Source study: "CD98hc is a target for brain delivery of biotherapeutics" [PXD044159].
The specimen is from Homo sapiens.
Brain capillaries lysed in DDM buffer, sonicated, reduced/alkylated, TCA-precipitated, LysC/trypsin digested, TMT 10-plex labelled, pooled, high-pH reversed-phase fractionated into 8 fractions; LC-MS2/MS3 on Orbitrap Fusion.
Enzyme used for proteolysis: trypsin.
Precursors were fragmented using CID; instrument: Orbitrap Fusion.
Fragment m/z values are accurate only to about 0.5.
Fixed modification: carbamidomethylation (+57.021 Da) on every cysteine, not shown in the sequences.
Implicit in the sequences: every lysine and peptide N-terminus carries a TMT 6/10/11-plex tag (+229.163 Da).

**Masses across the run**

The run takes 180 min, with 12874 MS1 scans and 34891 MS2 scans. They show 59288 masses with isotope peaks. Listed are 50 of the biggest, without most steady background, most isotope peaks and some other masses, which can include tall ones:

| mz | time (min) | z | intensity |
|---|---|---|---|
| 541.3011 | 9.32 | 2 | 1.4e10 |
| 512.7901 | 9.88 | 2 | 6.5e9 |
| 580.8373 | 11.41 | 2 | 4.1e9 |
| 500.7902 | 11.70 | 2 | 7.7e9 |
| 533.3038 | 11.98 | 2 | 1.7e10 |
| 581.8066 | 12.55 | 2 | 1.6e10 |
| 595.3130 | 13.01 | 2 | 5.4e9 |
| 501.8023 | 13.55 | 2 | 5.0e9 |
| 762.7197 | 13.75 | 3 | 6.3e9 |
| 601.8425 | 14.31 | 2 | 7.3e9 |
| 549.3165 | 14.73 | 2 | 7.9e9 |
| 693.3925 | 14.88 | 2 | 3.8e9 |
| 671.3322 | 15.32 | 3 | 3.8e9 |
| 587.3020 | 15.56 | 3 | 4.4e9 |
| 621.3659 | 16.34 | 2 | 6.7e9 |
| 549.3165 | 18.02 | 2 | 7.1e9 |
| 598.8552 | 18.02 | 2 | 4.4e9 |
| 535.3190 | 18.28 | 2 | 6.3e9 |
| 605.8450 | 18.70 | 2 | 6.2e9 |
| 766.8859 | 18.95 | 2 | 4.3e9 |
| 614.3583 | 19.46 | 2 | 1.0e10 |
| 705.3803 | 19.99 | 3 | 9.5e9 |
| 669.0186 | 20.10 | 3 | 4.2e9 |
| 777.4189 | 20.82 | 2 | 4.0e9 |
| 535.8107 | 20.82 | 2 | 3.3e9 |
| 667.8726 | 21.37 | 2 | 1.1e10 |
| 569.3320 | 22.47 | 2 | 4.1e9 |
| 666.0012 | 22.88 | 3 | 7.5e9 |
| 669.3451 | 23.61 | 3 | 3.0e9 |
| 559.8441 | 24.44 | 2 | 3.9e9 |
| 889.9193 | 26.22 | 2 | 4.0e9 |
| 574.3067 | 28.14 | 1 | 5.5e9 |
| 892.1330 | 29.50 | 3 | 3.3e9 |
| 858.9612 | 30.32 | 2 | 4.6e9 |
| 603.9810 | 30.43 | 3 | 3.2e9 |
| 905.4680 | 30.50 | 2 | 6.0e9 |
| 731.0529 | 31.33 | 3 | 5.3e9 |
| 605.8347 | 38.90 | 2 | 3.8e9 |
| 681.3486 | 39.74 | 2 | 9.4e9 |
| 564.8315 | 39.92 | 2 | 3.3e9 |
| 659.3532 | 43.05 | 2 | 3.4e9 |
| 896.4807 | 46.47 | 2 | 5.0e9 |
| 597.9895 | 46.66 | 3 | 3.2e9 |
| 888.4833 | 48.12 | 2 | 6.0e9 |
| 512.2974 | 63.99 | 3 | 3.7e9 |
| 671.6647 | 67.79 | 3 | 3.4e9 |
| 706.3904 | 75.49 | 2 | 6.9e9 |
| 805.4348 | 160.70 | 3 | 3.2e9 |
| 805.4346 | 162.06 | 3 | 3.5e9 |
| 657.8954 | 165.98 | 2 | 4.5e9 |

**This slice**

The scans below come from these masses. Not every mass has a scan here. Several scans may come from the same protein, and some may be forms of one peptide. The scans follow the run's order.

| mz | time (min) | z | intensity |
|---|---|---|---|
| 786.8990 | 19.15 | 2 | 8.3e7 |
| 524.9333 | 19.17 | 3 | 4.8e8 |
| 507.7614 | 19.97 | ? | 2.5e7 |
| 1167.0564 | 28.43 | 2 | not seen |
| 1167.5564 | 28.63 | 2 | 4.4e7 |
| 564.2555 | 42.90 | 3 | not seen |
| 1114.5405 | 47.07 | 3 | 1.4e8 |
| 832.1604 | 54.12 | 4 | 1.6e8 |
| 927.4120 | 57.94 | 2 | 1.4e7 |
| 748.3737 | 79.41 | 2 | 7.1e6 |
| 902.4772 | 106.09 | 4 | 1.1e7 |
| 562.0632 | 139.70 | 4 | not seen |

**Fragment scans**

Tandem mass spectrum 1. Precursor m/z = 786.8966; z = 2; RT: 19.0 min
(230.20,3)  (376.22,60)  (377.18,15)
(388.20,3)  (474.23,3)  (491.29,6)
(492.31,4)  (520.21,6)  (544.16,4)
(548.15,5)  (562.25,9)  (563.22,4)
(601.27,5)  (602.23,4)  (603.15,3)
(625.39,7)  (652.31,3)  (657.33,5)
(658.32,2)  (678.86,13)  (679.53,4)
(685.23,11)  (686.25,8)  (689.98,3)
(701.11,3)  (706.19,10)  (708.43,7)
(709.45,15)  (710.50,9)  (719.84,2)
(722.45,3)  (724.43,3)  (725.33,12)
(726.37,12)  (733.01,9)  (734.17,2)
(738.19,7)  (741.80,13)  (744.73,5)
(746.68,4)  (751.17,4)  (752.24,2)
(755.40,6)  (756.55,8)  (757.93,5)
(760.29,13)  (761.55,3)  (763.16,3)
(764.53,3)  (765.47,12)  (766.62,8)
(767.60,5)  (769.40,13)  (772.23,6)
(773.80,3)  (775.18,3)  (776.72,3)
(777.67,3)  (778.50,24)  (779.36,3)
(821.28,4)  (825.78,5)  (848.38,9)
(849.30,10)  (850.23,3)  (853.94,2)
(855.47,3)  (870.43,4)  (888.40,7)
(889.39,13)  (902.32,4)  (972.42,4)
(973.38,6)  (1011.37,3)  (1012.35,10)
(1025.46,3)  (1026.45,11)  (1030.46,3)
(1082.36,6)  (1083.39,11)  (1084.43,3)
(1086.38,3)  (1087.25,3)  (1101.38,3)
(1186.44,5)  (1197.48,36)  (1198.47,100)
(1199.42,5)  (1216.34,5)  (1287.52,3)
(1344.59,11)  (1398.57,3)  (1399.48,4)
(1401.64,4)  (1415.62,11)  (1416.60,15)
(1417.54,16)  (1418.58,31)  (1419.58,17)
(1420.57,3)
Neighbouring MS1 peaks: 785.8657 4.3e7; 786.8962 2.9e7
Assignments: 376.22 y1; 1197.48 b8; 377.18 y1 iso1; 725.33 y4; 685.23 b4; 848.38 b5; 562.25 y3; 888.40 y5; 1082.36 b7; 491.29 y2; 520.21 a3; 548.15 b3; 563.22 y3 iso1; 388.20 b2; 1025.46 y6; 1011.37 b6; 474.23 y2-NH3
Peptide: GTCHYYAN(deam)K
Confidence in the match: 99%
Competing matches: n/a
Source protein: Collagen alpha-2(IV) chain (COL4A2, P08572)

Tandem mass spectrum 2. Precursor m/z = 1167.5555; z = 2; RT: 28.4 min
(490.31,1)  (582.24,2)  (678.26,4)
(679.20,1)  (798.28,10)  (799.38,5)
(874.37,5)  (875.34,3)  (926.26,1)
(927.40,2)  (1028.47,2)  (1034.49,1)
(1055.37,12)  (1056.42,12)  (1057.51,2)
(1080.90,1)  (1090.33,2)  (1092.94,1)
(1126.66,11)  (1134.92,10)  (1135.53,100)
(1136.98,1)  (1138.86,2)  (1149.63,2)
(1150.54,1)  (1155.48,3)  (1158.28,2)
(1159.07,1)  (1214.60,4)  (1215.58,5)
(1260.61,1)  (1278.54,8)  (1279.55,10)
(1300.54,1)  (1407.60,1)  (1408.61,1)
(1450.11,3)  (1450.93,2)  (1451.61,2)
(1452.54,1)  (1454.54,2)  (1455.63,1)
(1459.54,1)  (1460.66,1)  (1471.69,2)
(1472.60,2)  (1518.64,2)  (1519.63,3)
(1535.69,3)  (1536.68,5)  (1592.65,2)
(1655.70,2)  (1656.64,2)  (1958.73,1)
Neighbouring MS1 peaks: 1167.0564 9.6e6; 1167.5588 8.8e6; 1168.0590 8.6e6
Assignments: 1135.53 b8-H2O; 1056.42 b7; 798.28 b5; 1278.54 y9; 874.37 y6; 799.38 b5 iso1; 1536.68 y11; 678.26 y4; 875.34 y6 iso1; 1519.63 y11-NH3; 1518.64 y11-H2O; 1656.64 b12; 927.40 b6; 1057.51 b7 iso1; 582.24 b3; 1034.49 y7; 679.20 y4 iso1; 1300.54 b9; 1958.73 b15
Peptide: HSQTDQ(deam)EPM(ox)CPVGMNK
Confidence in the match: 45%
Competing matches: HSQTDQ(deam)EP(ox)MCPVGMNK [30%]; HSQ(deam)TDQEPM(ox)CPVGMNK [10%]; HSQTDQEPM(ox)CPVGMNK at M+1 [5%]
Source protein: Collagen alpha-2(IV) chain (COL4A2, P08572)

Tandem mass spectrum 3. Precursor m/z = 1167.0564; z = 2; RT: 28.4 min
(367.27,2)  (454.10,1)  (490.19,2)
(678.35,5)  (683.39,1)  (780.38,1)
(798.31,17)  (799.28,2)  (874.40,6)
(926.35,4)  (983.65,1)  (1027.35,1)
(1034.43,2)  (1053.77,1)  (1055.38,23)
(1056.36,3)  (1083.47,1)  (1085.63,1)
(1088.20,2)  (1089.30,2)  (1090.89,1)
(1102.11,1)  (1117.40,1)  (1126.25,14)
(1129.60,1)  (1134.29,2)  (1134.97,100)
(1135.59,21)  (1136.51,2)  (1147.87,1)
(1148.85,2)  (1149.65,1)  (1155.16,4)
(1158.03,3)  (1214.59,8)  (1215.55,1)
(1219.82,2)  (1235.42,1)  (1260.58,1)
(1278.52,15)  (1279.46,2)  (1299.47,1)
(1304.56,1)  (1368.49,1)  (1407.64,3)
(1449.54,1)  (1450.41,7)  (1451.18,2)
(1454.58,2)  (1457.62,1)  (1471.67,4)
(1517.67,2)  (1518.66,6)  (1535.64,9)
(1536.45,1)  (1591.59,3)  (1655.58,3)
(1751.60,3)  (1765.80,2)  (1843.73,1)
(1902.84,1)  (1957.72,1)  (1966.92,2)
Assignments: 1055.38 b7; 1135.59 b8-NH3; 798.31 b5; 1278.52 y9; 1535.64 y11; 1518.66 y11-NH3; 874.40 y6; 678.35 y4; 926.35 b6; 1158.03 parent-H2O++; 1655.58 b12; 1056.36 b7 iso1; 1407.64 y10; 1751.60 y13; 1034.43 y7; 1136.51 b8-NH3 iso1; 1279.46 y9 iso1; 799.28 b5 iso1; 490.19 y2; 1536.45 y11 iso1; 1299.47 b9; 1957.72 b15; 1843.73 b14
Peptide: HSQTDQEPM(ox)CPVGMNK
Confidence in the match: 99%
Competing matches: n/a
Source protein: Collagen alpha-2(IV) chain (COL4A2, P08572)

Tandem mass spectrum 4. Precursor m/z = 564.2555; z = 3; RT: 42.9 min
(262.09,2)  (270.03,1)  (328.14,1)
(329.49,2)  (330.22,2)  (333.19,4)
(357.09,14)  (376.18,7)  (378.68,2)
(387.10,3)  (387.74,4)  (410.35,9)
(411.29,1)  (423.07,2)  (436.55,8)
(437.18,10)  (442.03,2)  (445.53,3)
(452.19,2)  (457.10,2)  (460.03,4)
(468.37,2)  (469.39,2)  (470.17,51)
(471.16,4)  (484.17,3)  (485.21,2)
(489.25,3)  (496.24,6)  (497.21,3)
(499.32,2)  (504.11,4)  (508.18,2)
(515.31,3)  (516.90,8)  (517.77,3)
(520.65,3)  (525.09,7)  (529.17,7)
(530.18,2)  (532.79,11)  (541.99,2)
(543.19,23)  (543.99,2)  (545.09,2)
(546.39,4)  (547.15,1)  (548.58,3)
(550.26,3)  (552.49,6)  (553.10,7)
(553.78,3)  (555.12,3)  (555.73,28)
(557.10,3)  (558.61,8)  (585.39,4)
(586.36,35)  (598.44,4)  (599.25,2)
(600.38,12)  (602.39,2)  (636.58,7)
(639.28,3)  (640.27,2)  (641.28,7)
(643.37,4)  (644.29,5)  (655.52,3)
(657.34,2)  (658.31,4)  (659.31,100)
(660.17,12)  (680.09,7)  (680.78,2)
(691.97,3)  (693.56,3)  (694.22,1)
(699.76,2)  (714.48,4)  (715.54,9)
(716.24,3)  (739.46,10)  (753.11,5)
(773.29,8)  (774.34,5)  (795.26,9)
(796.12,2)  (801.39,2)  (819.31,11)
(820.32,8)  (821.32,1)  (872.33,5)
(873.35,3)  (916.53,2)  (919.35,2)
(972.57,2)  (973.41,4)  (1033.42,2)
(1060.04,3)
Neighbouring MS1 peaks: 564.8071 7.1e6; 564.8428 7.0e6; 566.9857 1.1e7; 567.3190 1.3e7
Assignments: 659.31 y5; 660.17 y5 iso1; 819.31 y6; 437.18 b6++; 715.54 b10++; 410.35 y6++; 773.29 b5; 516.90 b7++; 496.24 y4; 774.34 b5 iso1; 872.33 b6; 658.31 b4; 333.19 y3; 504.11 b2; 497.21 y4 iso1; 262.09 y2
Peptide: CNPGDVCYYASR
Confidence in the match: 99%
Competing matches: n/a
Source protein: Collagen alpha-2(IV) chain (COL4A2, P08572)

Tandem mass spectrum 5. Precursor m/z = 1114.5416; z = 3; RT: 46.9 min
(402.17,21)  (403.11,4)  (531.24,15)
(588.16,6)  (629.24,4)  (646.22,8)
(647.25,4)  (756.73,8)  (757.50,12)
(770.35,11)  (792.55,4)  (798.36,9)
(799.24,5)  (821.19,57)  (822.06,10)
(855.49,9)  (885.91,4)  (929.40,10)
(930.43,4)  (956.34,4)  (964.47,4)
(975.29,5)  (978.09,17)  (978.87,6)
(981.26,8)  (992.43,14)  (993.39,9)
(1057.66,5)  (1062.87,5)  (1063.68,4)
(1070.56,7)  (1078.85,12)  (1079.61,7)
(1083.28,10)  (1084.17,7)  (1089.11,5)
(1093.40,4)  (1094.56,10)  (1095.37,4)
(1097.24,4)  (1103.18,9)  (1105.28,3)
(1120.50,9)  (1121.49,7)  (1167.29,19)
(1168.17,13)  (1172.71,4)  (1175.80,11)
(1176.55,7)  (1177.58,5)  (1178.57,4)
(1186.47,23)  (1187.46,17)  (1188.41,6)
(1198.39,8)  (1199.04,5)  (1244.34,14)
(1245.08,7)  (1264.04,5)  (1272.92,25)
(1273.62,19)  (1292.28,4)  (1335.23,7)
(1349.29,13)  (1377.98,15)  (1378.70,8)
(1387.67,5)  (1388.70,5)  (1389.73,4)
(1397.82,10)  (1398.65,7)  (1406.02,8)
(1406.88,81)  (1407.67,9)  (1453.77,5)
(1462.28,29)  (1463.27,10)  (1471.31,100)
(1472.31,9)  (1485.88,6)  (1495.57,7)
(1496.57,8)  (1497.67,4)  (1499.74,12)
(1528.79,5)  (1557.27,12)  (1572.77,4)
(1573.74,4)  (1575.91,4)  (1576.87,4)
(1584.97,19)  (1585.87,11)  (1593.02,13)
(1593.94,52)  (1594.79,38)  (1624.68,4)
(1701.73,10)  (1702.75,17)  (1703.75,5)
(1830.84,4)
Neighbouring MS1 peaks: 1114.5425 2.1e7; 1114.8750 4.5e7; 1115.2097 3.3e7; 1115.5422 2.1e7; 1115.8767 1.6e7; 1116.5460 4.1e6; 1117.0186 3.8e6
Assignments: 821.19 y17++; 1272.92 y26++; 1186.47 y12; 402.17 b2; 1187.46 y12 iso1; 978.09 y20++; 1377.98 y28++; 531.24 b3; 1244.34 y25++; 992.43 b8; 1078.85 b20++; 1175.80 y24++; 1701.73 b15; 1083.28 y22++; 929.40 y9; 855.49 b7; 798.36 b6; 1120.50 b9; 993.39 b8 iso1; 646.22 y6; 756.73 y15++; 1121.49 b9 iso1; 588.16 b4; 1388.70 b12 iso1; 799.24 b6 iso1; 1387.67 b12; 1572.77 b14; 792.55 y16++; 647.25 y6 iso1; 1292.28 b25++; 1573.74 b14 iso1; 629.24 y6-NH3; 930.43 y9 iso1; 403.11 b2 iso1
Peptide: GDEGPIGHQGPIGQEGAP(ox)GRP(ox)GSP(ox)GLP(ox)GMP(ox)GR
Confidence in the match: 55%
Competing matches: GDEGPIGHQGPIGQEGAP(ox)GRP(ox)GSP(ox)GLP(ox)GM(ox)PGR [10%]; GDEGPIGHQGPIGQEGAP(ox)GRP(ox)GSP(ox)GLPGM(ox)P(ox)GR [10%]
These differ only in where the modification sits.
Source protein: Collagen alpha-2(IV) chain (COL4A2, P08572), if the peptide is right

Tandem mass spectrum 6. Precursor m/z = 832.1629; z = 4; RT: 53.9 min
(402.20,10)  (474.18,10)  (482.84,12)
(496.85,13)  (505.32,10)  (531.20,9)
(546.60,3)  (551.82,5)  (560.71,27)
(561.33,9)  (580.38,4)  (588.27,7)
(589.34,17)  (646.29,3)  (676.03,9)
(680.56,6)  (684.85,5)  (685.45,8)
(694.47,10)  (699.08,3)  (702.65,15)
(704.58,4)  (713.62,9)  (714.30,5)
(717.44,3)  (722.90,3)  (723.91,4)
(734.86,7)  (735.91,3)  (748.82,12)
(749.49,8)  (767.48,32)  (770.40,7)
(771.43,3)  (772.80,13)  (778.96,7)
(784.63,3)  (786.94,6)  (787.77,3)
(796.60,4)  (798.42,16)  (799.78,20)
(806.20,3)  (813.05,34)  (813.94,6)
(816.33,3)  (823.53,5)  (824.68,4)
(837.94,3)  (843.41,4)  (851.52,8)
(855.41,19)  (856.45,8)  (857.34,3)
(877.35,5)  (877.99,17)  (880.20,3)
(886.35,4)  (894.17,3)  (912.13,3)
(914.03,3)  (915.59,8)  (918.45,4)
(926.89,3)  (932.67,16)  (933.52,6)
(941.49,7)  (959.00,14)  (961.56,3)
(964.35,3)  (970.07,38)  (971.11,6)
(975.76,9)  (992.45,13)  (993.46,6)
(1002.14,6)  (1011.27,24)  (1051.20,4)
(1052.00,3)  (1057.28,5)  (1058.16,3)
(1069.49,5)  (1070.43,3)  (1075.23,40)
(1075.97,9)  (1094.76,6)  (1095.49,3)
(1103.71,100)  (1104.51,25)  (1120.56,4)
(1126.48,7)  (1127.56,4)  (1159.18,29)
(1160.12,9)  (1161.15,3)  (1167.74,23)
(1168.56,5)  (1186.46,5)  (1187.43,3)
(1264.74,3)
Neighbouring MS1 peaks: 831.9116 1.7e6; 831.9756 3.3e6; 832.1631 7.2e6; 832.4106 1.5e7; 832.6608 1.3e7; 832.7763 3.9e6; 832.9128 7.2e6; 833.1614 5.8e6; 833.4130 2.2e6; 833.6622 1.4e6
Assignments: 1103.71 y23++; 1075.23 y22++; 970.07 y20++; 813.05 y17++; 560.71 b9++; 1167.74 y24++; 855.41 b7; 589.34 b10++; 932.67 y29+++ or y19-H2O++; 798.42 b6; 992.45 b8 or b19++; 496.85 b8++; 748.82 y15++; 402.20 b2; 694.47 b12++; 975.76 y30+++; 531.20 b3; 856.45 b7 iso1; 851.52 b15++; 685.45 b5; 588.27 b4; 1186.46 y12; 1120.56 b9; 1187.43 y12 iso1; 646.29 y6; 816.33 y8
Peptide: GDEGPIGHQGPIGQEGAPGRP(ox)GSP(ox)GLP(ox)GMP(ox)GR
Confidence in the match: 40%
Competing matches: GDEGPIGHQGPIGQEGAPGRP(ox)GSP(ox)GLPGM(ox)P(ox)GR [15%]; GDEGPIGHQGPIGQEGAPGRP(ox)GSP(ox)GLP(ox)GM(ox)PGR [10%]
These differ only in where the modification sits.
Source protein: Collagen alpha-2(IV) chain (COL4A2, P08572), if the peptide is right

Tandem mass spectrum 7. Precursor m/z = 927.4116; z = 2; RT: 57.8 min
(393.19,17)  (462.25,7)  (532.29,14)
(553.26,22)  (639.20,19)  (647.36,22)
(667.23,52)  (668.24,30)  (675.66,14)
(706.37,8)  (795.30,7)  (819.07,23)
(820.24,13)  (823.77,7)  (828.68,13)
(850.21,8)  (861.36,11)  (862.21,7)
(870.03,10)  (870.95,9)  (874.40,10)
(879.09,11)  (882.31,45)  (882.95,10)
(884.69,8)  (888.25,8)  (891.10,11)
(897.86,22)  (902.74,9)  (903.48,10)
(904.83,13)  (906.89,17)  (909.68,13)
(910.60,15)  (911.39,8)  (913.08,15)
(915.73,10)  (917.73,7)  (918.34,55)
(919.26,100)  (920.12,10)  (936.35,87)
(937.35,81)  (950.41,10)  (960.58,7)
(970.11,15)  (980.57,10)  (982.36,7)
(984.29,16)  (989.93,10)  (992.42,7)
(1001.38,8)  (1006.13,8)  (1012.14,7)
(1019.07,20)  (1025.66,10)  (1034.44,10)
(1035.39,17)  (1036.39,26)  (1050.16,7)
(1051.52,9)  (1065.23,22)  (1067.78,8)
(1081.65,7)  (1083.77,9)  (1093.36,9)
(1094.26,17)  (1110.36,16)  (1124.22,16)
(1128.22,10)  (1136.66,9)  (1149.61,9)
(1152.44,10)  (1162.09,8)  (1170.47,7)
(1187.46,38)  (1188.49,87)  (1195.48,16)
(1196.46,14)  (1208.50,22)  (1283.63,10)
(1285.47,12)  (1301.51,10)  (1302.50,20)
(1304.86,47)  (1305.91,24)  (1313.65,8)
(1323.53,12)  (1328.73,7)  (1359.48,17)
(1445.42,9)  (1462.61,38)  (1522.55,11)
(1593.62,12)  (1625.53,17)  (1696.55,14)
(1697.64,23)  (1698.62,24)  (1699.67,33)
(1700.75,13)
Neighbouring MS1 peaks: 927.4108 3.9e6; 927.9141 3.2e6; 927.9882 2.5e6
Relative to scan 4, this peptide measures about 163.06 Da heavier. Shifted by that mass: scan 4's b2 to 667.23 (b3 here), b5 to 936.35 (b6 here), b6 to 1035.39 (b7 here).
Assignments: 936.35 b6; 667.23 b3; 1187.46 y10; 668.24 b3 iso1; 553.26 b2; 639.20 a3; 1035.39 b7; 393.19 b1; 1195.48 b8; 1196.46 b8 iso1; 1301.51 y11; 1170.47 y10-NH3
Peptide: YCNPGDVCYYASR
Confidence in the match: 99%
Competing matches: n/a
Source protein: Collagen alpha-2(IV) chain (COL4A2, P08572)

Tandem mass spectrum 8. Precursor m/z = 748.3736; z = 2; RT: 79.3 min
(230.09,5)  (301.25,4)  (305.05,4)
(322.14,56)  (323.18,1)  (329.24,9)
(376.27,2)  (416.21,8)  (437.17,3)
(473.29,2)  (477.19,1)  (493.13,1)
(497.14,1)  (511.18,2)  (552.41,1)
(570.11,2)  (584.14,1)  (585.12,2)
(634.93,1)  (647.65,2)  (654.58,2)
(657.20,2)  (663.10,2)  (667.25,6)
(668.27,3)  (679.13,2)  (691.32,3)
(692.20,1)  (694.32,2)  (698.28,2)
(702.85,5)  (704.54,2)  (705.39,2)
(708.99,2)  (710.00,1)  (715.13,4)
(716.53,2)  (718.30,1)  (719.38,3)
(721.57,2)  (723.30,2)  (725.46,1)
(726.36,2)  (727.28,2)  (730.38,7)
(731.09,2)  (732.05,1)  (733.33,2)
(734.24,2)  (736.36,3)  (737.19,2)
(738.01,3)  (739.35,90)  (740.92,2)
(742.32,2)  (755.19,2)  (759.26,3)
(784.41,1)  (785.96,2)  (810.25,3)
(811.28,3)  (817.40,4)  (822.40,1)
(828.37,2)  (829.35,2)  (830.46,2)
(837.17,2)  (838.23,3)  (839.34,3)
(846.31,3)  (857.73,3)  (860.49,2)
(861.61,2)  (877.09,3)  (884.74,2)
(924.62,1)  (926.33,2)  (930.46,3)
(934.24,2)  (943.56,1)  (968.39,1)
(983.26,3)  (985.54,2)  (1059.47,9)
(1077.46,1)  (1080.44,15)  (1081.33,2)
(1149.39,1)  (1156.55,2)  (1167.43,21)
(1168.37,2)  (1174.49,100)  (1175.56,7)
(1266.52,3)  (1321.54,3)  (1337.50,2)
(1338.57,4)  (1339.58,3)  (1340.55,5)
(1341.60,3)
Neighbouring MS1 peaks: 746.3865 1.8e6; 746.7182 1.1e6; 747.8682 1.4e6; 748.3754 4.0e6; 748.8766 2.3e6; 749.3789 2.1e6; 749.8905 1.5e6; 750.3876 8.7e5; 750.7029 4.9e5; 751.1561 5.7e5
Assignments: 1174.49 b9; 739.35 parent-H2O++; 322.14 y2; 1167.43 y10; 1080.44 y9; 329.24 b1; 1059.47 b8; 416.21 b2; 1175.56 b9 iso1; 305.05 y2-NH3; 301.25 a1; 817.40 b6; 930.46 b7; 1321.54 b10; 839.34 y6; 437.17 y3; 1156.55 b9-H2O; 1081.33 y9 iso1; 1168.37 y10 iso1
Peptide: VSPGSCLEDFR
Confidence in the match: 99%
Competing matches: n/a
Source protein: Collagen alpha-2(IV) chain (COL4A2, P08572) (or a close relative)

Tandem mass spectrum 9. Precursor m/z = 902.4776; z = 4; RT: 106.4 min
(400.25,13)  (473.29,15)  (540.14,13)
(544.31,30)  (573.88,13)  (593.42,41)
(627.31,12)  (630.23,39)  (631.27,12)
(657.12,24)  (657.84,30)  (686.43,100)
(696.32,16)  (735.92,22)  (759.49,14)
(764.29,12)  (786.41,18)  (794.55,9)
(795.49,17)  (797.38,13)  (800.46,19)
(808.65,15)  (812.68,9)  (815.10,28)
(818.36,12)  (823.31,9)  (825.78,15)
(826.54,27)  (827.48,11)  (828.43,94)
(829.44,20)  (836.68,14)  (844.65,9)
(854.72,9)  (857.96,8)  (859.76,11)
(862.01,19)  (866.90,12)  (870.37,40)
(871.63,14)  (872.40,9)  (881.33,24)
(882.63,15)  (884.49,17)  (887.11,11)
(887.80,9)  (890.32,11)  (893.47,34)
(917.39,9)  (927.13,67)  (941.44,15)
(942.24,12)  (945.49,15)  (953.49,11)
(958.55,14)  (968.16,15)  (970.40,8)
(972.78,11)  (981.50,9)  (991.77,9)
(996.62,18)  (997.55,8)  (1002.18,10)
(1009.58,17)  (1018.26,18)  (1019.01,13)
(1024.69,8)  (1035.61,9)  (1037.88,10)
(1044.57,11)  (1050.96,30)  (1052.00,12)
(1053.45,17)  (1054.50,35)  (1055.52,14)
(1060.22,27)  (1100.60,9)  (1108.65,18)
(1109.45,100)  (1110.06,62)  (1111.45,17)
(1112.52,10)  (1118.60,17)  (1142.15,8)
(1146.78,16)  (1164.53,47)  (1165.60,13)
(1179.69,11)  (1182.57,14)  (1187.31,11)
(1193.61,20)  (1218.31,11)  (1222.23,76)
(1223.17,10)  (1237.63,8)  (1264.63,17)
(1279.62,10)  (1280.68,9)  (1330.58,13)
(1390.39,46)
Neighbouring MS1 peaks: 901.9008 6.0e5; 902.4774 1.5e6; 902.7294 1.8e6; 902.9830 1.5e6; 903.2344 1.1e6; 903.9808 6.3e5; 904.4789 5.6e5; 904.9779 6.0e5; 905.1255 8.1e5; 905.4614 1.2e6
Assignments: 686.43 y8++; 828.43 y5; 1222.23 y18++; 1164.53 b9; 1390.39 b22++; 593.42 y6++; 893.47 y12++; 657.84 y7++; 1118.60 b19++; 473.29 y2; 968.16 b16++; 1330.58 b11-H2O or y20++; 1165.60 b9 iso1; 627.31 b4; 1035.61 b8
Peptide: AINVYGTSEPSQESELTTVGEKPEEPK
Confidence in the match: 99%
Competing matches: n/a
Source protein: Myosin light chain kinase, smooth muscle (MYLK, Q15746)

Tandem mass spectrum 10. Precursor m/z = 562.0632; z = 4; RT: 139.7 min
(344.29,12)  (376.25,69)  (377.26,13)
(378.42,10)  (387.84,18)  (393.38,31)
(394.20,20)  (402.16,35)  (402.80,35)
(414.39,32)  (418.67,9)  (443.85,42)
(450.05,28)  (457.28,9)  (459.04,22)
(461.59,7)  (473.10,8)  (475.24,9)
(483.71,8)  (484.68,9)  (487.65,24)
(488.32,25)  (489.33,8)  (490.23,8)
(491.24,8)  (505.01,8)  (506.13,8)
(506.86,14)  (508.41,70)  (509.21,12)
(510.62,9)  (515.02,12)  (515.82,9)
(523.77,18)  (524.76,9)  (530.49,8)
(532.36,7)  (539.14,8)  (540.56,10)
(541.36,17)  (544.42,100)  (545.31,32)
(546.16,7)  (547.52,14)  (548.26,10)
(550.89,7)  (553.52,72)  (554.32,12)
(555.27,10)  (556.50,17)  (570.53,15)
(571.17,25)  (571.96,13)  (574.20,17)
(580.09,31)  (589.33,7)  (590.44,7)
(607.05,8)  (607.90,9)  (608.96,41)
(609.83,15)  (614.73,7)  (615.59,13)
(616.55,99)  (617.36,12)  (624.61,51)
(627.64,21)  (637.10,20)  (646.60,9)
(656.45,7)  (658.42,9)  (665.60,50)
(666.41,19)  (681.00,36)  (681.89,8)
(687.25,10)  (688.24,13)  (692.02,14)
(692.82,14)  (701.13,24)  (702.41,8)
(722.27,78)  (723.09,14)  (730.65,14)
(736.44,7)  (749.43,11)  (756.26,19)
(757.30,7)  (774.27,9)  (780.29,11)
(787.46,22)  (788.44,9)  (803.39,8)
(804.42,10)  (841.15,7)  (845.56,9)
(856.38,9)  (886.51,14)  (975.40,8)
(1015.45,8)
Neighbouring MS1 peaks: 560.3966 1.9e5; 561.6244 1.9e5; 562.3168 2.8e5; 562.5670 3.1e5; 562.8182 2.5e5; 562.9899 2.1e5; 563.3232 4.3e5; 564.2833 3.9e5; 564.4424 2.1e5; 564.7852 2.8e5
Assignments: 544.42 b8++; 722.27 b11++; 376.25 y1; 665.60 b10++; 608.96 b9++; 580.09 y8++; 701.13 y10++; 574.20 b3; 377.26 y1 iso1; 687.25 b4; 774.27 b5; 845.56 b6; 491.24 y2; 803.39 y5; 656.45 b10-H2O++; 736.44 y11++
Peptide: ESQISAEIELLPTNDK
Confidence in the match: 99%
Competing matches: n/a
Source protein: AP-2 complex subunit mu (AP2M1, Q96CW1)

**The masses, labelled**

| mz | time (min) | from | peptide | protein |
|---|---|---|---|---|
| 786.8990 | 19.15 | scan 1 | GTCHYYAN(deam)K | COL4A2 |
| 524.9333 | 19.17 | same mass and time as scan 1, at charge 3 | GTCHYYAN(deam)K | COL4A2 |
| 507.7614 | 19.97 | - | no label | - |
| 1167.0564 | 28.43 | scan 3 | HSQTDQEPM(ox)CPVGMNK | COL4A2 |
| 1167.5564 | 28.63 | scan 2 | HSQTDQ(deam)EPM(ox)CPVGMNK (modification uncertain) | COL4A2 |
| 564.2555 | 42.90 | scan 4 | CNPGDVCYYASR | COL4A2 |
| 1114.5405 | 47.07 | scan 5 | GDEGPIGHQGPIGQEGAP(ox)GRP(ox)GSP(ox)GLP(ox)GMP(ox)GR (uncertain) | COL4A2, if the peptide is right |
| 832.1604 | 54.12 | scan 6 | GDEGPIGHQGPIGQEGAPGRP(ox)GSP(ox)GLP(ox)GMP(ox)GR (only a guess) | COL4A2, if the peptide is right |
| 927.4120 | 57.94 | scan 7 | YCNPGDVCYYASR | COL4A2 |
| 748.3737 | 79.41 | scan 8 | VSPGSCLEDFR | COL4A2 (or a close relative) |
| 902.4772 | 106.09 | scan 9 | AINVYGTSEPSQESELTTVGEKPEEPK | MYLK |
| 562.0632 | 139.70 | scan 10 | ESQISAEIELLPTNDK | AP2M1 |

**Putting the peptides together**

- Scans 1, 2, 3, 4, 7 and 8: 5 peptides of Collagen alpha-2(IV) chain (COL4A2, P08572). These scans cover residues 1495-1510, 1548-1560, 1641-1651 and 1663-1671 of its 1712 residues. 1 of the peptides could also come from a close relative. Scans 5 and 6 may belong here too.